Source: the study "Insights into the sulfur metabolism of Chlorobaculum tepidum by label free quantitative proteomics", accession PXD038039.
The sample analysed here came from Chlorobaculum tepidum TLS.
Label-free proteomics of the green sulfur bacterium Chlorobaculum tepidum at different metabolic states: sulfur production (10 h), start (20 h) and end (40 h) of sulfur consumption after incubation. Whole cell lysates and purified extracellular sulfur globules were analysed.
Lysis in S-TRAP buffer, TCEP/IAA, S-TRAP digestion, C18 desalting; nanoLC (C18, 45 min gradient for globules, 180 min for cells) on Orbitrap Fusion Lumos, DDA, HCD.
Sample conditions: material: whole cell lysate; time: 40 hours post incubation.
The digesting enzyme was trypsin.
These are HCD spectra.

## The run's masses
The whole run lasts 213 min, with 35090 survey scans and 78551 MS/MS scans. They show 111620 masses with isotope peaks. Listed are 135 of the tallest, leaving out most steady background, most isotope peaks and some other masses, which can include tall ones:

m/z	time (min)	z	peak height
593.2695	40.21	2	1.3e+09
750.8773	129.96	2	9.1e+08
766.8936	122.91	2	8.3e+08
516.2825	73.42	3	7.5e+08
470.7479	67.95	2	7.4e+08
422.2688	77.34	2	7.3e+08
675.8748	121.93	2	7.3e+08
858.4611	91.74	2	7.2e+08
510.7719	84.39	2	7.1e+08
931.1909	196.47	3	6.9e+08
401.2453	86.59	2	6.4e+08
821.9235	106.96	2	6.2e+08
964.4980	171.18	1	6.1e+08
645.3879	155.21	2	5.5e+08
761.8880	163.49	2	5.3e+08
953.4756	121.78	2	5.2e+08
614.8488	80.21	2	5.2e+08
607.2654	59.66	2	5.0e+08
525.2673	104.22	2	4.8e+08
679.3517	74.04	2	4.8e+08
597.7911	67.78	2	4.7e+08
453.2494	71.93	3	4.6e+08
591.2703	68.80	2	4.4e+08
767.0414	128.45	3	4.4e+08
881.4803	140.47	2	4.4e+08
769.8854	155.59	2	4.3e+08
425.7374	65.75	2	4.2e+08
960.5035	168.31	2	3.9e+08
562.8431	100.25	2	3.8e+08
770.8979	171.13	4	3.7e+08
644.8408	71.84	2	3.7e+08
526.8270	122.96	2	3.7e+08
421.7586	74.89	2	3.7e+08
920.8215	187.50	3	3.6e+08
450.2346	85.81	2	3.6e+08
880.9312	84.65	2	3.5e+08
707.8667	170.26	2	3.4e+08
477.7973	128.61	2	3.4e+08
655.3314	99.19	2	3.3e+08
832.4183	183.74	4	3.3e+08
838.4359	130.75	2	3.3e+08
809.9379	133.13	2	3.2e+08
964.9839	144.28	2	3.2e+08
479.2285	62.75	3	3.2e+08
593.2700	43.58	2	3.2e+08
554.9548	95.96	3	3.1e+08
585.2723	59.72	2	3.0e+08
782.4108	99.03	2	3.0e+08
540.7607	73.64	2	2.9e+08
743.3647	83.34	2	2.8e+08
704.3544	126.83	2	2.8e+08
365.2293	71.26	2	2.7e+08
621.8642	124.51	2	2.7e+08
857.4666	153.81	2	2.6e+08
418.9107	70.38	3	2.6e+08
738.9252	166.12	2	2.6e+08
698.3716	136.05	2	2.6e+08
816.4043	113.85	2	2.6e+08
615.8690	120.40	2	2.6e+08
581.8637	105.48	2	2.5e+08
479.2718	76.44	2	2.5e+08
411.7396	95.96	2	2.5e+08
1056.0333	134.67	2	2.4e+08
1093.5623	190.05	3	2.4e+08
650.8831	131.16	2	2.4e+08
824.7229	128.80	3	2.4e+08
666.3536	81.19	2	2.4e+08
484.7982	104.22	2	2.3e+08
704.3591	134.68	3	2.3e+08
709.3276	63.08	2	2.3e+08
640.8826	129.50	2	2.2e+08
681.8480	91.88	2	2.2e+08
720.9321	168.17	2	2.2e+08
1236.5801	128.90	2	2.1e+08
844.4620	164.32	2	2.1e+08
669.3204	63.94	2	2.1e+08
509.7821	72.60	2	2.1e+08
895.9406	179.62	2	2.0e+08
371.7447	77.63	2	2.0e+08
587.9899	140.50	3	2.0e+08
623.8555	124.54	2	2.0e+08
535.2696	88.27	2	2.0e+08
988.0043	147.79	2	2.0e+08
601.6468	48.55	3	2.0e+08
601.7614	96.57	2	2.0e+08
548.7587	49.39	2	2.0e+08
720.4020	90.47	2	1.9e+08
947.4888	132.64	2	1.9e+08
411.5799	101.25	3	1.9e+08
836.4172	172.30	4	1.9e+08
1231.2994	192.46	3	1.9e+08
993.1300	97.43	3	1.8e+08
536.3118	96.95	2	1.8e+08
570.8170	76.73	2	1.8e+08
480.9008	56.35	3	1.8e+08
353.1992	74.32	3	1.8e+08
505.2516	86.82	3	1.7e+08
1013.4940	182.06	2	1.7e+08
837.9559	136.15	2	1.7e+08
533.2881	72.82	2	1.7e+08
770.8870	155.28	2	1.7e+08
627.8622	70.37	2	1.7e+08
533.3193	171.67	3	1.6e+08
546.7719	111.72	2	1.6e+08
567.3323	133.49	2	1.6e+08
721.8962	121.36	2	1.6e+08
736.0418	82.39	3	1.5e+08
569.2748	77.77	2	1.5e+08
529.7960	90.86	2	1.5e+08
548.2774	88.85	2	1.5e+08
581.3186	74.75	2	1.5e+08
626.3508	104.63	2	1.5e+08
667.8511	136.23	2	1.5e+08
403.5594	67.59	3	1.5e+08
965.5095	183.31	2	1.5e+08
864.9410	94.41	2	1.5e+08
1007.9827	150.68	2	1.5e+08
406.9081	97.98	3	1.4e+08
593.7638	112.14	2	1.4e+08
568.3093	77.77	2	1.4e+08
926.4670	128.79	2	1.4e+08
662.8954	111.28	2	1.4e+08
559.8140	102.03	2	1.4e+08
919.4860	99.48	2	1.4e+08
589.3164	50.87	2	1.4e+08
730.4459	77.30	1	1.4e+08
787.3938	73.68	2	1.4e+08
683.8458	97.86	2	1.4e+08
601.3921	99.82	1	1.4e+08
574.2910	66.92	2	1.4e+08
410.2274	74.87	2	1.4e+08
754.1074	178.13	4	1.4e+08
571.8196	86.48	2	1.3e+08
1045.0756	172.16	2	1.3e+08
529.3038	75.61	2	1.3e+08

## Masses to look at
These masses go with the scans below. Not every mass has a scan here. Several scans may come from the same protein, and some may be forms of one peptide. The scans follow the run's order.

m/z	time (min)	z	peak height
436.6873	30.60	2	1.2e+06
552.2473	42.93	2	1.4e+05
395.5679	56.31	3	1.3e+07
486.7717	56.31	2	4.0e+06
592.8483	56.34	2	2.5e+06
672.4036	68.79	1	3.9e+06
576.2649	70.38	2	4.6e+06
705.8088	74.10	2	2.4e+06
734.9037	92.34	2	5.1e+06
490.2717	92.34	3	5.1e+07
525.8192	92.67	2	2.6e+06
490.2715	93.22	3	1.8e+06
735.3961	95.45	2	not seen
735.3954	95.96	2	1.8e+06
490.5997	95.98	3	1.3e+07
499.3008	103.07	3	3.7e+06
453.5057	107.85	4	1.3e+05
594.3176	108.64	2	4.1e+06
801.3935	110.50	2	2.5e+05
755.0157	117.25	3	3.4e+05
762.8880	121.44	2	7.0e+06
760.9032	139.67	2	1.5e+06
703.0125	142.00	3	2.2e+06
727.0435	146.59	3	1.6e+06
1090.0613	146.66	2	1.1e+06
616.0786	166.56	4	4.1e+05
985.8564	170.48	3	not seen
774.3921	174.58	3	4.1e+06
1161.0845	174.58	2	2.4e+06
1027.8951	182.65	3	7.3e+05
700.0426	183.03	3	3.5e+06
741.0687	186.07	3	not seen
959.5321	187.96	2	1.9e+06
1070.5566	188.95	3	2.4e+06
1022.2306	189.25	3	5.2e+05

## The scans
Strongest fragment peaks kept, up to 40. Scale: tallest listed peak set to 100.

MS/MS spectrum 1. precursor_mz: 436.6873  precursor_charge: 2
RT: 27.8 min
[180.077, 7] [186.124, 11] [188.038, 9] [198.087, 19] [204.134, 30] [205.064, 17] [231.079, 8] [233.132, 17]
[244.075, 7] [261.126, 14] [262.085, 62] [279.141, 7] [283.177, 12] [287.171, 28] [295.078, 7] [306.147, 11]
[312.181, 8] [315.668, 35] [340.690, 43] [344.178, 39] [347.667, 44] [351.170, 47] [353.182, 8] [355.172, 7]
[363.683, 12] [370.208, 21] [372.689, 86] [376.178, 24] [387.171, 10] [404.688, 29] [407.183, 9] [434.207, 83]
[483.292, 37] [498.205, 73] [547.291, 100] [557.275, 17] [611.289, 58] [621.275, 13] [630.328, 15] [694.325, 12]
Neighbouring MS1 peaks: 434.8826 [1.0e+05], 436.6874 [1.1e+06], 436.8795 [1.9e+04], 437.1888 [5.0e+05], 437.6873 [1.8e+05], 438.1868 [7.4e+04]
Interpreted peaks: none made
Suggested sequence: unassigned

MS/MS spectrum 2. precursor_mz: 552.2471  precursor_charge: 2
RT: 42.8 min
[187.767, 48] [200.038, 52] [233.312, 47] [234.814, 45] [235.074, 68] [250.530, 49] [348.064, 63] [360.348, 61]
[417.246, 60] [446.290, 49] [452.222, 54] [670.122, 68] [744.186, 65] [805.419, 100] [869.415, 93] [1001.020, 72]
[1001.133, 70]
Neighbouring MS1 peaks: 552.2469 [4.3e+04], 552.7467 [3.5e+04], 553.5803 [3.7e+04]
Interpreted peaks: 417.246 = y5; 869.415 = y9; 235.074 = b2; 805.419 = y9-64
Suggested sequence: SM(+15.99)GFM(+15.99)TGAAAK
Confidence: toss-up, 60%
Source protein: DNA ligase (ligA, Q8KF74), if the peptide is right

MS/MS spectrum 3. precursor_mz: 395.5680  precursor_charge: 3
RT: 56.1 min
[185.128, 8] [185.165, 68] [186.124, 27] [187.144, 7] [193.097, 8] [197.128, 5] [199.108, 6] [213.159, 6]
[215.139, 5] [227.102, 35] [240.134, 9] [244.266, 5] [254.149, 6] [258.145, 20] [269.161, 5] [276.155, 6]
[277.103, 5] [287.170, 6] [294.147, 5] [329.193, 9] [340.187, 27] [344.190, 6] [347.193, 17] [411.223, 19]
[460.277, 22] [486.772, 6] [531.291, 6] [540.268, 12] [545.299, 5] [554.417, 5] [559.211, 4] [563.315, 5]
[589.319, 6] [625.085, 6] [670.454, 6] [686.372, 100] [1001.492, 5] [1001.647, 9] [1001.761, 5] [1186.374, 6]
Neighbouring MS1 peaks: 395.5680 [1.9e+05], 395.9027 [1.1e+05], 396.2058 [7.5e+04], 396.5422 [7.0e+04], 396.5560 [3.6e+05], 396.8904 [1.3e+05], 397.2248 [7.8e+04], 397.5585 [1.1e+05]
Interpreted peaks: 276.155 = y2; 347.193 = y3; 460.277 = y4; 589.319 = y5; 686.372 = y6; 486.772 = y9^2; 213.159 = b2; 258.145 = y2-18; 185.165 = a2; 185.128 = LA internal; 186.124 = GK internal; 187.144 = IT-28 internal; 197.128 = IT-18 internal; 199.108 = PE-28 internal; 215.139 = IT internal; 227.102 = PE internal; 269.161 = TGK-18 internal; 287.170 = TGK internal; 340.187 = PEL internal; 411.223 = PELA internal; 540.268 = PELAE internal
Suggested sequence: VITGKPELAEK
Confidence: near certain, 99%
Source protein: ACT domain-containing protein (CT0111, Q8KG57)

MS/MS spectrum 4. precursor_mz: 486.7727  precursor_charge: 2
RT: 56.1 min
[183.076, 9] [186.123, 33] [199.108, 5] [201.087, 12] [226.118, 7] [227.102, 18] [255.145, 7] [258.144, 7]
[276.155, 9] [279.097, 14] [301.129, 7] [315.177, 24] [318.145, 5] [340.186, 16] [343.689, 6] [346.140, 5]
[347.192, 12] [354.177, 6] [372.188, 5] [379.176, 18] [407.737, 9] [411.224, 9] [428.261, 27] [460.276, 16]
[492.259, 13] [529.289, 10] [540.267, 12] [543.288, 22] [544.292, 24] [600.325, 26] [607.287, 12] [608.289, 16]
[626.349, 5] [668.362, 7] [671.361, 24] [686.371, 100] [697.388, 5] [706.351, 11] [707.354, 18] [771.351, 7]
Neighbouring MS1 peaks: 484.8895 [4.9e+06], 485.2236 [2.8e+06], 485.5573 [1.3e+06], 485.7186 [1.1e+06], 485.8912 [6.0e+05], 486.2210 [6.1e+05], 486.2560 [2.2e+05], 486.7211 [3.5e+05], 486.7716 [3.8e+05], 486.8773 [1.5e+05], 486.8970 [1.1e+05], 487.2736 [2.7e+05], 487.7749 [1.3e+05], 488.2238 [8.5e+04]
Against scan 3, this peptide measures about 212.15 Da lighter. The two peak together, so the shorter may have broken off the longer in the ion source. Recurring here: scan 3's y2, y3, y4 and y6.
Interpreted peaks: 276.155 = y2; 347.192 = y3; 460.276 = y4; 686.371 = y6; 343.689 = y6^2; 407.737 = y7^2; 626.349 = b6; 697.388 = b7; 258.144 = y2-18; 668.362 = y6-18; 340.186 = PEL internal; 411.224 = PELA internal; 540.267 = PELAE internal
Suggested sequence: TGKPELAEK
Confidence: near certain, 99%
Source protein: ACT domain-containing protein (CT0111, Q8KG57)

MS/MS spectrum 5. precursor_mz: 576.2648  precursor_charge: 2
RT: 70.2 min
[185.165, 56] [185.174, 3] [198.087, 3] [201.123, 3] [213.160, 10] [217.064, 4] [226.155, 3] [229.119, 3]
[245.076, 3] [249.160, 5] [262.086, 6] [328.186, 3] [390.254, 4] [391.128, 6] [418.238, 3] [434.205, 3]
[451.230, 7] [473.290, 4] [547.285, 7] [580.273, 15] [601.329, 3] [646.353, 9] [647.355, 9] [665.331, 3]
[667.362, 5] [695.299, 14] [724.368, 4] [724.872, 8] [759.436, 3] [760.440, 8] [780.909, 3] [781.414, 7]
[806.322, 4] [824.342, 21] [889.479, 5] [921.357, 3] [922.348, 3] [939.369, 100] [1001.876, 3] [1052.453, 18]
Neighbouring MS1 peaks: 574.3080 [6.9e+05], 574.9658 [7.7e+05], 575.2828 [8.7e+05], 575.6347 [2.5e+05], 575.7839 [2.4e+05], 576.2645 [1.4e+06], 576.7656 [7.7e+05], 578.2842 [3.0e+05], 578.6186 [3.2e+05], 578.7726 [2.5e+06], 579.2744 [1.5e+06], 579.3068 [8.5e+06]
Interpreted peaks: 451.230 = y3; 580.273 = y4; 695.299 = y5; 824.342 = y6; 939.369 = y7; 1052.453 = y8; 213.160 = b2; 328.186 = b3; 434.205 = y3-17; 921.357 = y7-18; 922.348 = y7-17; 185.165 = a2; 201.123 = ID-28 internal; 229.119 = ID internal; 245.076 = DE internal
Suggested sequence: VIDEDEFER
Confidence: near certain, 99%
Source protein: DNA ligase (ligA, Q8KF74)
Likely co-fragmented peptide: M(+15.99)NELVEAATR (2+, m/z 575.28): 262.086 = b2; 391.128 = b3; 418.238 = y4; 547.285 = y5; 646.353 = y6; 759.436 = y7

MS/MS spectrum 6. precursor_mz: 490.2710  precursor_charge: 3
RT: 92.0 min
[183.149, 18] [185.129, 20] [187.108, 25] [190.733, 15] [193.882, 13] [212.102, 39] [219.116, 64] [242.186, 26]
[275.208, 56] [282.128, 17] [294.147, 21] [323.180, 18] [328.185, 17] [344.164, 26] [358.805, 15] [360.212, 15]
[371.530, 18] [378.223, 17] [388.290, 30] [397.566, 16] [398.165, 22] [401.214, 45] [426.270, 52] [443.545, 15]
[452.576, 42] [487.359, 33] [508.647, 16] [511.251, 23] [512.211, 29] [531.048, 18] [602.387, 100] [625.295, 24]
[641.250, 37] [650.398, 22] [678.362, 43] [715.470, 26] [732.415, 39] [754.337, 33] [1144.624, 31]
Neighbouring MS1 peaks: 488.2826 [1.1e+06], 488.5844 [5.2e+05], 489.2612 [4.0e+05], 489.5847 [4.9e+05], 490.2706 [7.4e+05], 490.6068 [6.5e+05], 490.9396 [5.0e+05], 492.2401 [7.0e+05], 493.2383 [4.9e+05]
Interpreted peaks: 275.208 = y2; 388.290 = y3; 487.359 = y4; 602.387 = y5; 715.470 = y6; 1144.624 = y10; 678.362 = y12^2; 452.576 = y12^3; 511.251 = b5; 625.295 = b6; 754.337 = b7; 183.149 = a2; 328.185 = LDV internal; 398.165 = PNGE internal; 512.211 = PNGEN internal; 641.250 = PNGENE internal
Suggested sequence: IPNGENELDVLKK
Confidence: near certain, 99%
Source protein: DUF4295 domain-containing protein (CT1041, Q8KDK6)

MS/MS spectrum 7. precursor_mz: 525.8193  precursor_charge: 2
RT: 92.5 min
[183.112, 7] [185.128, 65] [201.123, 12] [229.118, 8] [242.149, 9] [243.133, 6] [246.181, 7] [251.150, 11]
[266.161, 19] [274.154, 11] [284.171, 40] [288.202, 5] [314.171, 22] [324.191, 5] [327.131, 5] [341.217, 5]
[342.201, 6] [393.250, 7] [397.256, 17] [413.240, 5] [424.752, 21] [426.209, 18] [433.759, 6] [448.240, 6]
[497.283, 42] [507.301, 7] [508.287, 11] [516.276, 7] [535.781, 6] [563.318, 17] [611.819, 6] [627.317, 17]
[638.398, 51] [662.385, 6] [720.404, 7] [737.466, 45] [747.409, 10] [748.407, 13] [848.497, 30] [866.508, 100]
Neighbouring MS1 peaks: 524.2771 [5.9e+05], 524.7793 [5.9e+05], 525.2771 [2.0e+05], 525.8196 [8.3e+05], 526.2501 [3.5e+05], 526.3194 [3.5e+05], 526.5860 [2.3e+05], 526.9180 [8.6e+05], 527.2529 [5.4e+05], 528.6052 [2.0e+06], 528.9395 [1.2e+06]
Interpreted peaks: 284.171 = y2; 397.256 = y3; 638.398 = y5; 737.466 = y6; 866.508 = y7; 433.759 = y7^2; 185.128 = b2; 314.171 = b3; 413.240 = b4; 266.161 = y2-18; 507.301 = y4-18; 508.287 = y4-17; 848.497 = y7-18; 424.752 = y7-18^2; 201.123 = EV-28 internal; 229.118 = EV internal; 242.149 = LQ internal; 243.133 = IE internal; 251.150 = LH internal; 324.191 = IEV-18 internal; 341.217 = VLQ internal; 342.201 = IEV internal
Suggested sequence: AIEVLQLHK
Confidence: near certain, 99%
Source protein: ACT domain-containing protein (CT0111, Q8KG57)

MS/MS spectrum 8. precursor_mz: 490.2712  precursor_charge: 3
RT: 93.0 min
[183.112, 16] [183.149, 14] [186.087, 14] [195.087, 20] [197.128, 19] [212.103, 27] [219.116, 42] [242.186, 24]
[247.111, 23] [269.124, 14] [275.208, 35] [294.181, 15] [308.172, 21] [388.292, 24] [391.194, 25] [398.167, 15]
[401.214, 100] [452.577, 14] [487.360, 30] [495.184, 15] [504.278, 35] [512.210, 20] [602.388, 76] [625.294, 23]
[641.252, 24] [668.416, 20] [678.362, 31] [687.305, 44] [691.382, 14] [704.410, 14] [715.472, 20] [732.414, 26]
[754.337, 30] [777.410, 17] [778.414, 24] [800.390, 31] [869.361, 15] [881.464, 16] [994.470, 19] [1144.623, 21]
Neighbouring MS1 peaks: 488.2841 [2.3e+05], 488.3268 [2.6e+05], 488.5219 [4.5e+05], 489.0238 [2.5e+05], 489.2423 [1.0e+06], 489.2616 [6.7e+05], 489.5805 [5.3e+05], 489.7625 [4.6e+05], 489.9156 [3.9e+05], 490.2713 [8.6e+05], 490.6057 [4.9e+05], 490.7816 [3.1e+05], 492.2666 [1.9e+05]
Same precursor as scan 6. Recurring here: that scan's y2, y3, y4, y5, y6, y10, y12^2 and y12^3.
Interpreted peaks: 275.208 = y2; 388.292 = y3; 487.360 = y4; 602.388 = y5; 715.472 = y6; 1144.623 = y10; 678.362 = y12^2; 452.577 = y12^3; 625.294 = b6; 754.337 = b7; 183.149 = a2; 269.124 = PNG internal; 398.167 = PNGE internal; 512.210 = PNGEN internal; 641.252 = PNGENE internal
Suggested sequence: IPNGENELDVLKK
Confidence: near certain, 99%
Source protein: DUF4295 domain-containing protein (CT1041, Q8KDK6)

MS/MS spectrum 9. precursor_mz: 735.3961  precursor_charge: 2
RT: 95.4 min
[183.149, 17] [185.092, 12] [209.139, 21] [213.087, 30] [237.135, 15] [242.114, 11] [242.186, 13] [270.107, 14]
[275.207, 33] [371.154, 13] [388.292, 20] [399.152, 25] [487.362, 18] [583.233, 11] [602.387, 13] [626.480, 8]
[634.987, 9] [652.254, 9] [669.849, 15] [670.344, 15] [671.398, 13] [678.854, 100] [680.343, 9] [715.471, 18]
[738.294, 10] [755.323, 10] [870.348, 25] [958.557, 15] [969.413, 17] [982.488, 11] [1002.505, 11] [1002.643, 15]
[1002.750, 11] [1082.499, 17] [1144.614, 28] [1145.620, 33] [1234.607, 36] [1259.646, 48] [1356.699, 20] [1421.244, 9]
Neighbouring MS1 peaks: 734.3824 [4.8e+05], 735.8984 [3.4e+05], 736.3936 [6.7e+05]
Against scan 8, this peptide measures about 0.99 Da heavier. Recurring here: scan 8's y2, y3, y4, y5, y6 and y10. Moved by the same mass, divided by the ion's charge: scan 8's b7 to 755.323, y12^2 to 678.854.
Interpreted peaks: 275.207 = y2; 388.292 = y3; 487.362 = y4; 602.387 = y5; 715.471 = y6; 958.557 = y8; 1144.614 = y10; 1259.646 = y11; 1356.699 = y12; 678.854 = y12^2; 755.323 = b7; 1082.499 = b10; 669.849 = y12-18^2; 670.344 = y12-17^2; 738.294 = b7-17; 183.149 = a2; 185.092 = PN(+0.98)-28 internal; 213.087 = PN(+0.98) internal; 242.186 = LK internal; 270.107 = PN(+0.98)G internal; 399.152 = PN(+0.98)GE internal; 1145.620 = y10+i
Suggested sequence: IPN(+0.98)GENELDVLKK
Confidence: near certain, 98%
Source protein: DUF4295 domain-containing protein (CT1041, Q8KDK6)

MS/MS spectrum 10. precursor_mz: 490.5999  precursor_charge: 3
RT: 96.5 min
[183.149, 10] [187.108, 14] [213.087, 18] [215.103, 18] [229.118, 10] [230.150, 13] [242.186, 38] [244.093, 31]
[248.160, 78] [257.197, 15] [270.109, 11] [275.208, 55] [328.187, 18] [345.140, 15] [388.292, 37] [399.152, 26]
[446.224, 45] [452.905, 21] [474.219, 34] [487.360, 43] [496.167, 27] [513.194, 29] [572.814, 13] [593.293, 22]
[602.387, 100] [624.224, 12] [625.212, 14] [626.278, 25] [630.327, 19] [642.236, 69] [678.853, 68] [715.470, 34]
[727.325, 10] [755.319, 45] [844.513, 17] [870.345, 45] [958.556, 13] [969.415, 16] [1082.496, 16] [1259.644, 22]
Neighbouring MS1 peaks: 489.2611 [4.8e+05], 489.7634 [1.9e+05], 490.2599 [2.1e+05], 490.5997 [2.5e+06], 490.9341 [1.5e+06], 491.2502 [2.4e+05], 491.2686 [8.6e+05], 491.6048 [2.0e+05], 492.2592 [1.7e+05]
Same neutral mass as scan 9, in a different charge state. Shared peaks include scan 9's y2, y3, y4, y5, y6, y8, y11 and y12^2.
Interpreted peaks: 275.208 = y2; 388.292 = y3; 487.360 = y4; 602.387 = y5; 715.470 = y6; 844.513 = y7; 958.556 = y8; 572.814 = y10^2; 1259.644 = y11; 630.327 = y11^2; 678.853 = y12^2; 452.905 = y12^3; 626.278 = b6; 755.319 = b7; 1082.496 = b10; 257.197 = y2-18; 183.149 = a2; 727.325 = a7; 187.108 = DV-28 internal; 213.087 = PN(+0.98) internal; 215.103 = DV internal; 229.118 = LD internal; 242.186 = LK internal; 244.093 = EN internal; 270.109 = PN(+0.98)G internal; 328.187 = LDV internal; 399.152 = PN(+0.98)GE internal; 513.194 = PN(+0.98)GEN internal; 642.236 = PN(+0.98)GENE internal
Suggested sequence: IPN(+0.98)GENELDVLKK
Confidence: near certain, 99%
Source protein: DUF4295 domain-containing protein (CT1041, Q8KDK6)

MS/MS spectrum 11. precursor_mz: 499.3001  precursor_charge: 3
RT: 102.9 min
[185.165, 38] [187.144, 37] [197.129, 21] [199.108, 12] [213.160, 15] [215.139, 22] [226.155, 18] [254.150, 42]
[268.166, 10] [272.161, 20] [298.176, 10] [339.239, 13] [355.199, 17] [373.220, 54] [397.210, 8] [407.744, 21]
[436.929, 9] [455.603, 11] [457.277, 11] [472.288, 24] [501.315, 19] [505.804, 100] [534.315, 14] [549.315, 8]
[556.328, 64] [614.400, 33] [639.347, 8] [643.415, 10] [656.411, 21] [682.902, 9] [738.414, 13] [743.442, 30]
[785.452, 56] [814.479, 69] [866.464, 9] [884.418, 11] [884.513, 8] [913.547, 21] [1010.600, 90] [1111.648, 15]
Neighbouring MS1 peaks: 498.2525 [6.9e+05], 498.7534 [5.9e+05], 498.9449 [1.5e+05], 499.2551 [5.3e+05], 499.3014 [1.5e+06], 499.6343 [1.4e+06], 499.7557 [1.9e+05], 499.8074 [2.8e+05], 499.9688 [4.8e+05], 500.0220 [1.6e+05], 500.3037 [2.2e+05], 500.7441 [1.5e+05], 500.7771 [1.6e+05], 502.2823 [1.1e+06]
Interpreted peaks: 373.220 = y3; 501.315 = y4; 614.400 = y5; 743.442 = y6; 814.479 = y7; 407.744 = y7^2; 913.547 = y8; 457.277 = y8^2; 1010.600 = y9; 505.804 = y9^2; 1111.648 = y10; 556.328 = y10^2; 272.161 = b3; 682.902 = y13-18^2; 254.150 = b3-18; 187.144 = TI-28 internal; 197.129 = PV internal; 199.108 = TP internal; 215.139 = TI internal; 226.155 = KP internal; 268.166 = PVA internal; 298.176 = TPV internal; 339.239 = LKP internal; 397.210 = PVAE internal
Suggested sequence: LGTITPVAELKPTR
Confidence: near certain, 99%
Source protein: DNA ligase (ligA, Q8KF74)

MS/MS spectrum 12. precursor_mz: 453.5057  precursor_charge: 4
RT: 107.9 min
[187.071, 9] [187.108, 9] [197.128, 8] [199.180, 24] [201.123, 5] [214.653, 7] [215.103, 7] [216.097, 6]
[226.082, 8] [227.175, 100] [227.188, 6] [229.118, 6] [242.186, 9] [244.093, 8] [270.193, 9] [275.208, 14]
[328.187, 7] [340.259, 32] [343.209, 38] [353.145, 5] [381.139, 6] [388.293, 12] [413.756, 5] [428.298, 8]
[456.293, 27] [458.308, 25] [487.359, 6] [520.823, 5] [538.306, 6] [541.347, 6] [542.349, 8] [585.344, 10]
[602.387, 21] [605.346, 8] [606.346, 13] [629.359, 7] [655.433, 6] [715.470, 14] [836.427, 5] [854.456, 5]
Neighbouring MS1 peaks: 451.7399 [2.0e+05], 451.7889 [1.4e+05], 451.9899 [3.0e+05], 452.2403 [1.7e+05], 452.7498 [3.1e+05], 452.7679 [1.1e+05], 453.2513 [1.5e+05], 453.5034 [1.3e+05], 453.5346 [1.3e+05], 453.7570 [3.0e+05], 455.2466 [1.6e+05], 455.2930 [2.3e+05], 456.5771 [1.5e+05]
Against scan 8, this peptide measures about 342.20 Da heavier. The peaks in common include that scan's y2, y3, y4, y5 and y6.
Interpreted peaks: 275.208 = y2; 388.293 = y3; 487.359 = y4; 602.387 = y5; 715.470 = y6; 187.108 = b2; 343.209 = b3; 456.293 = b4; 413.756 = y7-18^2; 836.427 = b8-17; 428.298 = a4; 328.187 = LDV internal
Suggested sequence: SVRIPNGENELDVLKK
Confidence: near certain, 99%
Source protein: DUF4295 domain-containing protein (CT1041, Q8KDK6)

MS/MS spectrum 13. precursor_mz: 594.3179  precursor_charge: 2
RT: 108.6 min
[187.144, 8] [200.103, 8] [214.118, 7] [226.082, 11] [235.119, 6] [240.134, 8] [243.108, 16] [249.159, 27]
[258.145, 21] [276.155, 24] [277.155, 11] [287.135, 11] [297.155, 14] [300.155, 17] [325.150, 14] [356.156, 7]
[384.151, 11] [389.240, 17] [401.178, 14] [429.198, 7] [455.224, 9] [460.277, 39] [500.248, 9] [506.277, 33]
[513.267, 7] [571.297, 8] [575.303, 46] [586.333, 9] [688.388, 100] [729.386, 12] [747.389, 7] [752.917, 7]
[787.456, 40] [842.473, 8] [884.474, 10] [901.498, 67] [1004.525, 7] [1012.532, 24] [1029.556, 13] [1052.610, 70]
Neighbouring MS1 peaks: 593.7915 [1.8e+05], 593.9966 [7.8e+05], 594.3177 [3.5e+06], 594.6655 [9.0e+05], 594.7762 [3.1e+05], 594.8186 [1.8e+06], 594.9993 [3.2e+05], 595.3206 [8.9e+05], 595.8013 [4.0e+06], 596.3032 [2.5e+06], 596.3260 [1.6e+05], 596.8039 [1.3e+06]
Interpreted peaks: 276.155 = y2; 389.240 = y3; 460.277 = y4; 575.303 = y5; 688.388 = y6; 787.456 = y7; 901.498 = y8; 1029.556 = y9; 287.135 = b3; 401.178 = b4; 500.248 = b5; 258.145 = y2-18; 884.474 = y8-17; 1012.532 = y9-17; 506.277 = y9-18^2; 384.151 = b4-17; 200.103 = AQ internal; 214.118 = NV internal; 243.108 = QN internal; 300.155 = LDA internal; 429.198 = DALE internal
Suggested sequence: SAQNVLDALEK
Confidence: near certain, 99%
Source protein: DNA ligase (ligA, Q8KF74)

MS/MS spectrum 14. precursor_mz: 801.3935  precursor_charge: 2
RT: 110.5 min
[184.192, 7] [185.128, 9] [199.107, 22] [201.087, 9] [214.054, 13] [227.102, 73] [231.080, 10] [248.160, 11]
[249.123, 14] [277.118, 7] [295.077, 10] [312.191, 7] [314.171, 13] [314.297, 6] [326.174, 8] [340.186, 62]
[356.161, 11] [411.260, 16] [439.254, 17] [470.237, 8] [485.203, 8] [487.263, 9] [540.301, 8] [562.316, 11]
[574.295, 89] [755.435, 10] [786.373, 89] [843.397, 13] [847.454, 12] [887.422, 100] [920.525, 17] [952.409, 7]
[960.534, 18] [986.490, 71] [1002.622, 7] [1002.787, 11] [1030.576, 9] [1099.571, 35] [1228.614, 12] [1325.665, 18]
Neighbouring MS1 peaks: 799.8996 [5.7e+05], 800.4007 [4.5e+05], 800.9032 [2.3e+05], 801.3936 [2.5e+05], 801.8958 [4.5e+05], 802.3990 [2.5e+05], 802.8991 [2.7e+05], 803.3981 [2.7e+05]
Interpreted peaks: 487.263 = y4; 574.295 = y5; 786.373 = y7; 887.422 = y8; 986.490 = y9; 1099.571 = y10; 1228.614 = y11; 1325.665 = y12; 277.118 = b2; 470.237 = y4-17; 356.161 = b3-18; 485.203 = b4-18; 249.123 = a2; 199.107 = TP internal; 227.102 = PE internal; 340.186 = PEL internal; 411.260 = LVTP internal; 439.254 = PELV internal; 540.301 = PELVT internal
Suggested sequence: EFPELVTPDSPSQR
Confidence: near certain, 99%
Source protein: DNA ligase (ligA, Q8KF74)

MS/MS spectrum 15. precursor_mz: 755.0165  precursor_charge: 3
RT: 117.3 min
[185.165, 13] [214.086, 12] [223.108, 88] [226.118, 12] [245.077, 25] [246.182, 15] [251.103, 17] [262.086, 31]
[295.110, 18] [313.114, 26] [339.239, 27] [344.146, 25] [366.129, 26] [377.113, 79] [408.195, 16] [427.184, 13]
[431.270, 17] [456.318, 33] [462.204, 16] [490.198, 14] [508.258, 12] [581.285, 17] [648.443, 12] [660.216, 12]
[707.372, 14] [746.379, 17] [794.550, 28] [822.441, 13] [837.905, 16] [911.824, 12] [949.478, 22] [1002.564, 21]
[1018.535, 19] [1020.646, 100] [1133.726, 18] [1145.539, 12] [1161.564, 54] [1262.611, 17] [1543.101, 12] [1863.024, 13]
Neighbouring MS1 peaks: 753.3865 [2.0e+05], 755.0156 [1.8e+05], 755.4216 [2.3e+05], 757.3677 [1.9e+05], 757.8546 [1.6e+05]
Interpreted peaks: 431.270 = y3; 949.478 = y8; 1161.564 = y10; 581.285 = y10^2; 1262.611 = y11; 251.103 = b2; 366.129 = b3; 223.108 = a2; 344.146 = DEV internal; 408.195 = IFM(+15.99) internal
Suggested sequence: SYDEVIFM(+15.99)TPDGQAFDQKR
Confidence: very likely, 90%
Source protein: tRNA (guanine-N(1)-)-methyltransferase (trmD, Q8KD90)

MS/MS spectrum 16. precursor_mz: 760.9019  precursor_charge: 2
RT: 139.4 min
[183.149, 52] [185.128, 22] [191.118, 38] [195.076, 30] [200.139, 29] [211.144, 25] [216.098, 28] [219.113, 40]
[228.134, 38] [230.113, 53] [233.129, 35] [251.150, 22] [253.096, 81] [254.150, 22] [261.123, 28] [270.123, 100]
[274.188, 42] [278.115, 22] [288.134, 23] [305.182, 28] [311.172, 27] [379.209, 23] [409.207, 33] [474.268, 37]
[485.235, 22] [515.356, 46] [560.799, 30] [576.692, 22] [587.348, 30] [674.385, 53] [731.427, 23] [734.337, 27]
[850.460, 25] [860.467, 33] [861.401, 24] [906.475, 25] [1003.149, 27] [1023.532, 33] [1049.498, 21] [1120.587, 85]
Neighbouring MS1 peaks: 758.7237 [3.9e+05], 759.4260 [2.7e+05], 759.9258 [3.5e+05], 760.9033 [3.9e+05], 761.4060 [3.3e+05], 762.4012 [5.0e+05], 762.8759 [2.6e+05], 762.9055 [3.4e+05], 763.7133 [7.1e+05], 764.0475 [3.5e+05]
Interpreted peaks: 515.356 = y5; 731.427 = y7; 860.467 = y8; 1023.532 = y9; 1120.587 = y10; 560.799 = y10^2; 288.134 = b2; 270.123 = b2-18
Suggested sequence: WTLPYETDGVVLK
Confidence: near certain, 99%
Source protein: DNA ligase (ligA, Q8KF74)

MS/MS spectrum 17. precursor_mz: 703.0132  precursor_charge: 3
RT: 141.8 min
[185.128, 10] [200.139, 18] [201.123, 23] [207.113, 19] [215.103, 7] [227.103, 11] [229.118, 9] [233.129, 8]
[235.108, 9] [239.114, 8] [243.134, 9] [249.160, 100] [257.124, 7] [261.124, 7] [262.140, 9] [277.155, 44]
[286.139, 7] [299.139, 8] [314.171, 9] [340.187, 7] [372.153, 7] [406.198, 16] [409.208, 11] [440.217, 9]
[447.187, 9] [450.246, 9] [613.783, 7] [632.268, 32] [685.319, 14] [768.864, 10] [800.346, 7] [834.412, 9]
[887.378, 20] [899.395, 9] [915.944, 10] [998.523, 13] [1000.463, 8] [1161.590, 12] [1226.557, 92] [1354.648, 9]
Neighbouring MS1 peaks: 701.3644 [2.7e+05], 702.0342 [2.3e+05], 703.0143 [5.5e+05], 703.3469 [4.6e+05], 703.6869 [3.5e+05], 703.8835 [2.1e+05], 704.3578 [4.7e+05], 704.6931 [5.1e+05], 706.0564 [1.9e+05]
Interpreted peaks: 262.140 = y2; 409.208 = y3; 685.319 = y5; 800.346 = y6; 887.378 = y7; 1000.463 = y8; 1226.557 = y10; 613.783 = y10^2; 1354.648 = y11; 834.412 = y14^2; 915.944 = y15^2; 277.155 = b2; 440.217 = b3; 768.864 = y13-18^2; 249.160 = a2; 200.139 = AK internal; 201.123 = IS internal; 227.103 = PE internal; 243.134 = LE internal; 314.171 = LEA internal; 340.187 = PEI internal; 406.198 = YLE internal
Suggested sequence: LYYLEAKPEISDFEFDK
Confidence: near certain, 99%
Source protein: DNA ligase (ligA, Q8KF74)

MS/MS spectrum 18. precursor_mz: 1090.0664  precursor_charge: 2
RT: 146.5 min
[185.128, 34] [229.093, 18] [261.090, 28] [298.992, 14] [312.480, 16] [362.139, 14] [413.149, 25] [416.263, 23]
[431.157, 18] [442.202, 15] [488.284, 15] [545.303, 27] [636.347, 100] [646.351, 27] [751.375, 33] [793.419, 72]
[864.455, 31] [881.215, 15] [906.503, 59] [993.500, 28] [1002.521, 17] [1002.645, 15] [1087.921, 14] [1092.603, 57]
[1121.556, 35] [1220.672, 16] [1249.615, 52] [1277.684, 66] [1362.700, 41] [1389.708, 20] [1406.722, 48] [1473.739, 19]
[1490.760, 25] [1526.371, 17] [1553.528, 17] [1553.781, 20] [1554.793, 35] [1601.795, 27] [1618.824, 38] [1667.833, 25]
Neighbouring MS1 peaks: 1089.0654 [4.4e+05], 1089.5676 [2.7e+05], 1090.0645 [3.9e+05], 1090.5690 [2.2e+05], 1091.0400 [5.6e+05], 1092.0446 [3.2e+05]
Interpreted peaks: 488.284 = y4; 545.303 = y5; 646.351 = y6; 793.419 = y7; 906.503 = y8; 1092.603 = y10; 1220.672 = y11; 1277.684 = y12; 1406.722 = y13; 1553.781 = y14; 1667.833 = y15; 185.128 = b2; 1389.708 = y13-17; 442.202 = VNNN internal; 1554.793 = y14+i
Suggested sequence: ALVNNNFEGQSVIFTGALER
Confidence: very likely, 90%
Source protein: DNA ligase (ligA, Q8KF74)

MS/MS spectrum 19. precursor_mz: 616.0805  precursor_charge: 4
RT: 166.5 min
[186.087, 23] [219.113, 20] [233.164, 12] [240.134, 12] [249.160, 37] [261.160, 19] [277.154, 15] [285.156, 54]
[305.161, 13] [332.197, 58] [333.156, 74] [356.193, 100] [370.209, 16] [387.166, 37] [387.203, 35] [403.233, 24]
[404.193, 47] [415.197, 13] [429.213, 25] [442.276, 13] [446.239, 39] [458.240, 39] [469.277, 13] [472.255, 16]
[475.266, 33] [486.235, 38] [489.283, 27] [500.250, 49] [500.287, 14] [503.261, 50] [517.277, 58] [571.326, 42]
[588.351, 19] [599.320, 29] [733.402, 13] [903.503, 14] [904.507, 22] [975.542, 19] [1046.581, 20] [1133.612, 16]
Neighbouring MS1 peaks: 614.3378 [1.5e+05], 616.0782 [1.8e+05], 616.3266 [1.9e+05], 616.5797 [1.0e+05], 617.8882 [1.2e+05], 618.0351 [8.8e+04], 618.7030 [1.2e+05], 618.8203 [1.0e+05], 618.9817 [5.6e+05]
Interpreted peaks: 277.154 = b2; 249.160 = a2
Suggested sequence: LYYLEAKPEISDFEFDKLLK
Confidence: toss-up, 60%
Source protein: DNA ligase (ligA, Q8KF74), if the peptide is right

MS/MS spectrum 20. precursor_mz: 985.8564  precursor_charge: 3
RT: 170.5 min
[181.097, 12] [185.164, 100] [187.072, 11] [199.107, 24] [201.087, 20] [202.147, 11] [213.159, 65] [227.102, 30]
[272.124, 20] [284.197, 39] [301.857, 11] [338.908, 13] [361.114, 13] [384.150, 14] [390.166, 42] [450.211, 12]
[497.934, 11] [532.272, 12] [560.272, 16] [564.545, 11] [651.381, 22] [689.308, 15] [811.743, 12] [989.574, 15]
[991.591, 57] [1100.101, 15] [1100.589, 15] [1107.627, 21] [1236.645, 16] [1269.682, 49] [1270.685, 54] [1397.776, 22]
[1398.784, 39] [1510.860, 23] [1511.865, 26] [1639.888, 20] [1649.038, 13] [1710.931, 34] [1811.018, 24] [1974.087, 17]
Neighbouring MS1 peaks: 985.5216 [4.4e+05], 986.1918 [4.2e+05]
Interpreted peaks: 651.381 = y5; 991.591 = y9; 1269.682 = y11; 1397.776 = y12; 1510.860 = y13; 1639.888 = y14; 1710.931 = y15; 213.159 = b2; 284.197 = b3; 185.164 = a2; 181.097 = TP-18 internal; 187.072 = EG internal; 199.107 = TP internal; 201.087 = AE internal; 227.102 = PE internal; 272.124 = AAE internal; 390.166 = PEY internal; 560.272 = PEYVA internal; 689.308 = PEYVAE internal; 1270.685 = y11+i; 1398.784 = y12+i; 1511.865 = y13+i
Suggested sequence: LVAAEGGGTPEYVAELKYDGVAISLLYR via the M+1 peak
Confidence: very likely, 90%
Source protein: DNA ligase (ligA, Q8KF74)

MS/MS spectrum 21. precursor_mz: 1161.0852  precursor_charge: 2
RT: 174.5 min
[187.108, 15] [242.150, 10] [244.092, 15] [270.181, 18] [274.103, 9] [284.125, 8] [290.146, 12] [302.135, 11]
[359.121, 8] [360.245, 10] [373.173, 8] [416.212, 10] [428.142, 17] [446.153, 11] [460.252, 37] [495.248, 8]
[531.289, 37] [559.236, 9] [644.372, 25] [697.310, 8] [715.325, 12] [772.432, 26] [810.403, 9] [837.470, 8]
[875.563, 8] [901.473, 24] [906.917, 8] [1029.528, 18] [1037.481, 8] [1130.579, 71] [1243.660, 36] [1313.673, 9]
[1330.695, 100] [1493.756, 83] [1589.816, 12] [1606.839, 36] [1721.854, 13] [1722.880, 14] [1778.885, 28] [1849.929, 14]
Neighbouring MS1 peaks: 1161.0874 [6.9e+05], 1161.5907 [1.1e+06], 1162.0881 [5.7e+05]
Interpreted peaks: 290.146 = y2; 460.252 = y4; 531.289 = y5; 644.372 = y6; 772.432 = y7; 901.473 = y8; 1029.528 = y9; 1130.579 = y10; 1243.660 = y11; 1330.695 = y12; 1493.756 = y13; 1606.839 = y14; 1721.854 = y15; 1778.885 = y16; 1849.929 = y17; 270.181 = b3; 715.325 = b8; 1313.673 = y12-17; 1589.816 = y14-17; 697.310 = b8-18; 810.403 = b9-18; 187.108 = VS internal; 242.150 = QL internal; 244.092 = DAG internal; 274.103 = SDA internal; 284.125 = VSD-18 internal; 302.135 = VSD internal; 359.121 = DAGD internal; 373.173 = VSDA internal
Suggested sequence: GLVSDAGDLYSLTQEQLAGLDR
Confidence: near certain, 99%
Source protein: DNA ligase (ligA, Q8KF74)

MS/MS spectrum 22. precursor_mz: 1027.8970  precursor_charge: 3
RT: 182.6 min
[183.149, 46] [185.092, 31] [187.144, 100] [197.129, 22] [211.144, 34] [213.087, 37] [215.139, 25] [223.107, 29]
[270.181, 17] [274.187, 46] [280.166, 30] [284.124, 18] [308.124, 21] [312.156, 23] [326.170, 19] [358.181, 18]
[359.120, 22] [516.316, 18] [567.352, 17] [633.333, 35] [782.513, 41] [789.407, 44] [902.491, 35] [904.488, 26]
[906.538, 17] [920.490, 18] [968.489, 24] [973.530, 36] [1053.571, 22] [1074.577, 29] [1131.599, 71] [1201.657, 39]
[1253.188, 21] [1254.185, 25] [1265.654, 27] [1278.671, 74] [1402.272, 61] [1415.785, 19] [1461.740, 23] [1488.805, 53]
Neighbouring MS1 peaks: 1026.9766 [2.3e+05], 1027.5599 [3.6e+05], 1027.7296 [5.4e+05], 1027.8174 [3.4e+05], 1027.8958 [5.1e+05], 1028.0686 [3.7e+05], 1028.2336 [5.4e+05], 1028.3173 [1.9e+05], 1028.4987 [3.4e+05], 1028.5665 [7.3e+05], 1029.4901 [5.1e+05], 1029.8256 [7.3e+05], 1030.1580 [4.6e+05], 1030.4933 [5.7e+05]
Interpreted peaks: 274.187 = y2; 516.316 = y4; 789.407 = y7; 902.491 = y8; 973.530 = y9; 1074.577 = y10; 1131.599 = y11; 1278.671 = y12; 1488.805 = y14; 215.139 = b2; 197.129 = b2-18; 1415.785 = b13-64; 187.144 = a2; 183.149 = IP-28 internal; 185.092 = PS internal; 211.144 = IP internal; 213.087 = PD internal; 326.170 = PDL internal
Suggested sequence: TIPSIPLRLEM(+15.99)PDLPLFGTALSGEIEVR via the M+1 peak
Confidence: very likely, 90%
Source protein: DNA ligase (ligA, Q8KF74)

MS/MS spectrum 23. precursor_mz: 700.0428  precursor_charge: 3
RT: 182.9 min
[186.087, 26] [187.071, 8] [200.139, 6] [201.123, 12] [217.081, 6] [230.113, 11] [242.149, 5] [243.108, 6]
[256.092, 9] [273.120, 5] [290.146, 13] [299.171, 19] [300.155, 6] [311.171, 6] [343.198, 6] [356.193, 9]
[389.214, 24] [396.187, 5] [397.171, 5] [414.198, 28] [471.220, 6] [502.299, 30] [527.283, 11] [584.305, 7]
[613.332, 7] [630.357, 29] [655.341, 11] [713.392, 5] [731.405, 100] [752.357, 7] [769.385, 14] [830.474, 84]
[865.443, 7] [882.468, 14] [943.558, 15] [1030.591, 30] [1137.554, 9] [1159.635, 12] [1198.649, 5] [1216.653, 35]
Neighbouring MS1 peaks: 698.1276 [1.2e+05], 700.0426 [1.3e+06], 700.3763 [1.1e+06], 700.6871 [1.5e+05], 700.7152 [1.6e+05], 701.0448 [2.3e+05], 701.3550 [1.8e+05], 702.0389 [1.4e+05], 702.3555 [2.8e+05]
Interpreted peaks: 290.146 = y2; 389.214 = y3; 502.299 = y4; 630.357 = y5; 731.405 = y6; 830.474 = y7; 943.558 = y8; 1030.591 = y9; 1159.635 = y10; 1216.653 = y11; 186.087 = b2; 299.171 = b3; 414.198 = b4; 527.283 = b5; 655.341 = b6; 769.385 = b7; 882.468 = b8; 273.120 = y2-17; 613.332 = y5-17; 713.392 = y6-18; 1198.649 = y11-18; 396.187 = b4-18; 397.171 = b4-17; 752.357 = b7-17; 865.443 = b8-17; 1137.554 = b11-18; 187.071 = GE internal; 201.123 = SL internal; 217.081 = ES internal; 230.113 = TQ internal; 242.149 = IQ internal; 243.108 = QN internal; 300.155 = ALD internal; 343.198 = TQL internal; 356.193 = IQN internal; 471.220 = DIQN internal
Suggested sequence: NALDIQNLGESLVTQLVDR
Confidence: near certain, 99%
Source protein: DNA ligase (ligA, Q8KF74)

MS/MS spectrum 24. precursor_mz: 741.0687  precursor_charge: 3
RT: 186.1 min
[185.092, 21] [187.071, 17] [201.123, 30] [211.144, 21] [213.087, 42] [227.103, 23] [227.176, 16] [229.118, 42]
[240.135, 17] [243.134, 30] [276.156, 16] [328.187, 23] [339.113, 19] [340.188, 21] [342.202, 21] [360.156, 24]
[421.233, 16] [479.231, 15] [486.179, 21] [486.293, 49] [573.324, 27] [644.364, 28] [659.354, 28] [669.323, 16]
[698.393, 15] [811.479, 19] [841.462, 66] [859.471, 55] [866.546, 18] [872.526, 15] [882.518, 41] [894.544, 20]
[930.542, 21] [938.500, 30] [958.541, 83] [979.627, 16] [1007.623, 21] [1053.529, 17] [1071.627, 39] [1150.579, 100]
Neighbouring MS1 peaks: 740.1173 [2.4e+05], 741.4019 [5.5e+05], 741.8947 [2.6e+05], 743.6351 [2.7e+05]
Interpreted peaks: 276.156 = y2; 486.293 = y4; 573.324 = y5; 644.364 = y6; 938.500 = y8; 1053.529 = y9; 1150.579 = y10; 659.354 = b5; 859.471 = b7; 958.541 = b8; 1071.627 = b9; 841.462 = b7-18; 421.233 = b7-18^2; 894.544 = b8-64; 1007.623 = b9-64; 930.542 = a8; 185.092 = SP internal; 201.123 = IS internal; 211.144 = IP internal; 213.087 = PD internal; 227.176 = II internal; 243.134 = IE internal; 340.188 = PLE internal; 360.156 = PDF internal
Suggested sequence: M(+15.99)RIEIISVIPDFFASPLEK
Confidence: near certain, 99%
Source protein: tRNA (guanine-N(1)-)-methyltransferase (trmD, Q8KD90)

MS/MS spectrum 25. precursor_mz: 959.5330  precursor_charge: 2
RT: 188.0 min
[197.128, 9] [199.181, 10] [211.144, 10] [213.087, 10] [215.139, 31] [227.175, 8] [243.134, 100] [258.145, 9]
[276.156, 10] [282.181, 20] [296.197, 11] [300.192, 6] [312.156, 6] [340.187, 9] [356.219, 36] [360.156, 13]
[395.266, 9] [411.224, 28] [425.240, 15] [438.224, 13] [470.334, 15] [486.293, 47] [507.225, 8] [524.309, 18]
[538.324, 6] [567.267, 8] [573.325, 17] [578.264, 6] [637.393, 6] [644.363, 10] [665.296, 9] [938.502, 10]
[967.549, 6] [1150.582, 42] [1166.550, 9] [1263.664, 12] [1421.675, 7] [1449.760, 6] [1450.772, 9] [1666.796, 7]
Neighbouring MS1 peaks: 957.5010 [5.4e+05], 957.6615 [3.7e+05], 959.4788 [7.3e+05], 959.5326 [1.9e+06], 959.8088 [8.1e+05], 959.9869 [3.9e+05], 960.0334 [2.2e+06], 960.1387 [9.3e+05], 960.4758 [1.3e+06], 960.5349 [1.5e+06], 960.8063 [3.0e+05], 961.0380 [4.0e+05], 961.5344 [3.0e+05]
Relative to scan 24, the neutral mass is about 303.13 Da lighter. Shared peaks include scan 24's y2, y4, y5, y6, y8 and y10. Moved by the same mass: scan 24's b5 to 356.219 (b3 here).
Interpreted peaks: 276.156 = y2; 486.293 = y4; 573.325 = y5; 644.363 = y6; 938.502 = y8; 1150.582 = y10; 1263.664 = y11; 1449.760 = y13; 243.134 = b2; 356.219 = b3; 258.145 = y2-18; 538.324 = b5-18; 637.393 = b6-18; 215.139 = a2; 199.181 = II-28 internal; 211.144 = IP internal; 213.087 = PD internal; 227.175 = II internal; 282.181 = ISV-18 internal; 300.192 = ISV internal; 340.187 = PLE internal; 360.156 = PDF internal; 425.240 = VIPD internal; 507.225 = PDFF internal; 578.264 = PDFFA internal; 665.296 = PDFFAS internal; 1450.772 = y13+i
Suggested sequence: IEIISVIPDFFASPLEK
Confidence: near certain, 99%
Source protein: tRNA (guanine-N(1)-)-methyltransferase (trmD, Q8KD90)

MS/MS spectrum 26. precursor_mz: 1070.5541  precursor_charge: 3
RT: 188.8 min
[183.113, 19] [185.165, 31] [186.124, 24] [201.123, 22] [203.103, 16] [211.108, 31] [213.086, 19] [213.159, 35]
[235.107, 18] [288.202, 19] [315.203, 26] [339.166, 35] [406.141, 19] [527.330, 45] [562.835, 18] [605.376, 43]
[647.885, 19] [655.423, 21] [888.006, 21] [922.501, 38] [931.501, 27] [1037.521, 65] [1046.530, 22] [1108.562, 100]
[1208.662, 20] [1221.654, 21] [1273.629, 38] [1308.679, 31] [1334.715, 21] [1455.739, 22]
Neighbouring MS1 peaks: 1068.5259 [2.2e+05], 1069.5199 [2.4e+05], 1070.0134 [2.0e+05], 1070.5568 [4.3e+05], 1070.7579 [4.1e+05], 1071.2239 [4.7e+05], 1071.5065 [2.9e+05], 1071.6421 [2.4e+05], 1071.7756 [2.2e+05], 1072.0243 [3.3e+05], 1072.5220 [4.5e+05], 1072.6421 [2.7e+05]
Interpreted peaks: 288.202 = y2; 605.376 = y5; 922.501 = y8; 1037.521 = y9; 1108.562 = y10; 1221.654 = y11; 1308.679 = y12; 1455.739 = y13
Suggested sequence: LTELTGILADNDINISAFSIADTTDFGILR
Confidence: very likely, 90%
Source protein: ACT domain-containing protein (CT0111, Q8KG57)

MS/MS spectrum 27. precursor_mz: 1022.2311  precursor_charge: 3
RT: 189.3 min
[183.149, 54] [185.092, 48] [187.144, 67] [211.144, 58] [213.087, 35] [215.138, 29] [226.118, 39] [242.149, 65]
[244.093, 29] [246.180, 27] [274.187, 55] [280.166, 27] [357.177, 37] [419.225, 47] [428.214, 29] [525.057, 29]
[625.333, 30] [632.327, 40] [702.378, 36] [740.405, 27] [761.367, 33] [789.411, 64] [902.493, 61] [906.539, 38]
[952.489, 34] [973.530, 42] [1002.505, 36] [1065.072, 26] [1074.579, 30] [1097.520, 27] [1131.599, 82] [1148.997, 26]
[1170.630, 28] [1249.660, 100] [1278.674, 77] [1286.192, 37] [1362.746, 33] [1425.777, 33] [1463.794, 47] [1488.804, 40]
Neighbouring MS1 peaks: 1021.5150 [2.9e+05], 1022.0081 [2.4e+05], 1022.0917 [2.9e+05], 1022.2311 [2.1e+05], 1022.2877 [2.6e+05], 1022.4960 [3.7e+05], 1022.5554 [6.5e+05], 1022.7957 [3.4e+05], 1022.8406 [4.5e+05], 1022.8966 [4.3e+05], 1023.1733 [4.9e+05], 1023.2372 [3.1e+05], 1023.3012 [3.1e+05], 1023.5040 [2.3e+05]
Interpreted peaks: 274.187 = y2; 702.378 = y6; 789.411 = y7; 902.493 = y8; 973.530 = y9; 1074.579 = y10; 1131.599 = y11; 1278.674 = y12; 1488.804 = y14; 1425.777 = y26^2; 215.138 = b2; 1463.794 = b13; 187.144 = a2
Suggested sequence: TIPSIPLRLEMPDLPLFGTALSGEIEVR
Confidence: very likely, 90%
Source protein: DNA ligase (ligA, Q8KF74)

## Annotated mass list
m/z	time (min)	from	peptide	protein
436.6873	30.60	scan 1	unlabelled	-
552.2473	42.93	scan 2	SM(+15.99)GFM(+15.99)TGAAAK (uncertain)	ligA, if the peptide is right
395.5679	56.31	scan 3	VITGKPELAEK	ACT domain-containing protein (Q8KG57)
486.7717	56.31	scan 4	TGKPELAEK	ACT domain-containing protein (Q8KG57)
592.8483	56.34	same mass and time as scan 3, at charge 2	VITGKPELAEK	ACT domain-containing protein (Q8KG57)
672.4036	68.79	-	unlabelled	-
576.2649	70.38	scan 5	VIDEDEFER	ligA
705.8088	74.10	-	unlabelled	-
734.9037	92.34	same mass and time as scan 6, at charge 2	IPNGENELDVLKK	DUF4295 domain-containing protein (Q8KDK6)
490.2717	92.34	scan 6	IPNGENELDVLKK	DUF4295 domain-containing protein (Q8KDK6)
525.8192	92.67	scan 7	AIEVLQLHK	ACT domain-containing protein (Q8KG57)
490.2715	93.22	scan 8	IPNGENELDVLKK	DUF4295 domain-containing protein (Q8KDK6)
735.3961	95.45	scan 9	IPN(+0.98)GENELDVLKK	DUF4295 domain-containing protein (Q8KDK6)
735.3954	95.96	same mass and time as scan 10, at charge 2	IPN(+0.98)GENELDVLKK	DUF4295 domain-containing protein (Q8KDK6)
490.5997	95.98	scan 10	IPN(+0.98)GENELDVLKK	DUF4295 domain-containing protein (Q8KDK6)
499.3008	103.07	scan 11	LGTITPVAELKPTR	ligA
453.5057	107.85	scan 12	SVRIPNGENELDVLKK	DUF4295 domain-containing protein (Q8KDK6)
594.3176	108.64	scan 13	SAQNVLDALEK	ligA
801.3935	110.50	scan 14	EFPELVTPDSPSQR	ligA
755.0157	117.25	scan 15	SYDEVIFM(+15.99)TPDGQAFDQKR	trmD
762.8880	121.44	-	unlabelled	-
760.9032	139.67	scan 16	WTLPYETDGVVLK	ligA
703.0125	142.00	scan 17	LYYLEAKPEISDFEFDK	ligA
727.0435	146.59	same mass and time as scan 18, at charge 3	ALVNNNFEGQSVIFTGALER	ligA
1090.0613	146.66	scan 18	ALVNNNFEGQSVIFTGALER	ligA
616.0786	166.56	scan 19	LYYLEAKPEISDFEFDKLLK (uncertain)	ligA, if the peptide is right
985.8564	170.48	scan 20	LVAAEGGGTPEYVAELKYDGVAISLLYR via the M+1 peak	ligA
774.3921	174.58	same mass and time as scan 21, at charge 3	GLVSDAGDLYSLTQEQLAGLDR	ligA
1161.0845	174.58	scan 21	GLVSDAGDLYSLTQEQLAGLDR	ligA
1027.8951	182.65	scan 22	TIPSIPLRLEM(+15.99)PDLPLFGTALSGEIEVR via the M+1 peak	ligA
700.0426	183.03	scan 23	NALDIQNLGESLVTQLVDR	ligA
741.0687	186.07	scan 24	M(+15.99)RIEIISVIPDFFASPLEK	trmD
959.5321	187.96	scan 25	IEIISVIPDFFASPLEK	trmD
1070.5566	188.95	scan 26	LTELTGILADNDINISAFSIADTTDFGILR	ACT domain-containing protein (Q8KG57)
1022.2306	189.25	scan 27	TIPSIPLRLEMPDLPLFGTALSGEIEVR	ligA

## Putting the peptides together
- Scans 3, 4, 7 and 26: 4 peptides of ACT domain-containing protein (CT0111, Q8KG57). These scans cover residues 17-57 and 122-130 of its 142 residues.
- Scans 5, 11, 13, 14, 16, 17, 18, 20, 21, 22, 23 and 27: 11 peptides of DNA ligase (ligA, Q8KF74). These scans cover residues 23-39, 50-63, 103-130, 155-182, 285-297, 341-354, 454-494, 499-509, 597-616 and 664-672 of its 674 residues. Scans 2 and 19 may belong here too.
- Scans 6, 8, 9, 10 and 12: 2 peptides of DUF4295 domain-containing protein (CT1041, Q8KDK6). These scans cover residues 41-56 of its 63 residues.
- Scans 15, 24 and 25: 3 peptides of tRNA (guanine-N(1)-)-methyltransferase (trmD, Q8KD90). These scans cover residues 1-19 and 79-97 of its 230 residues.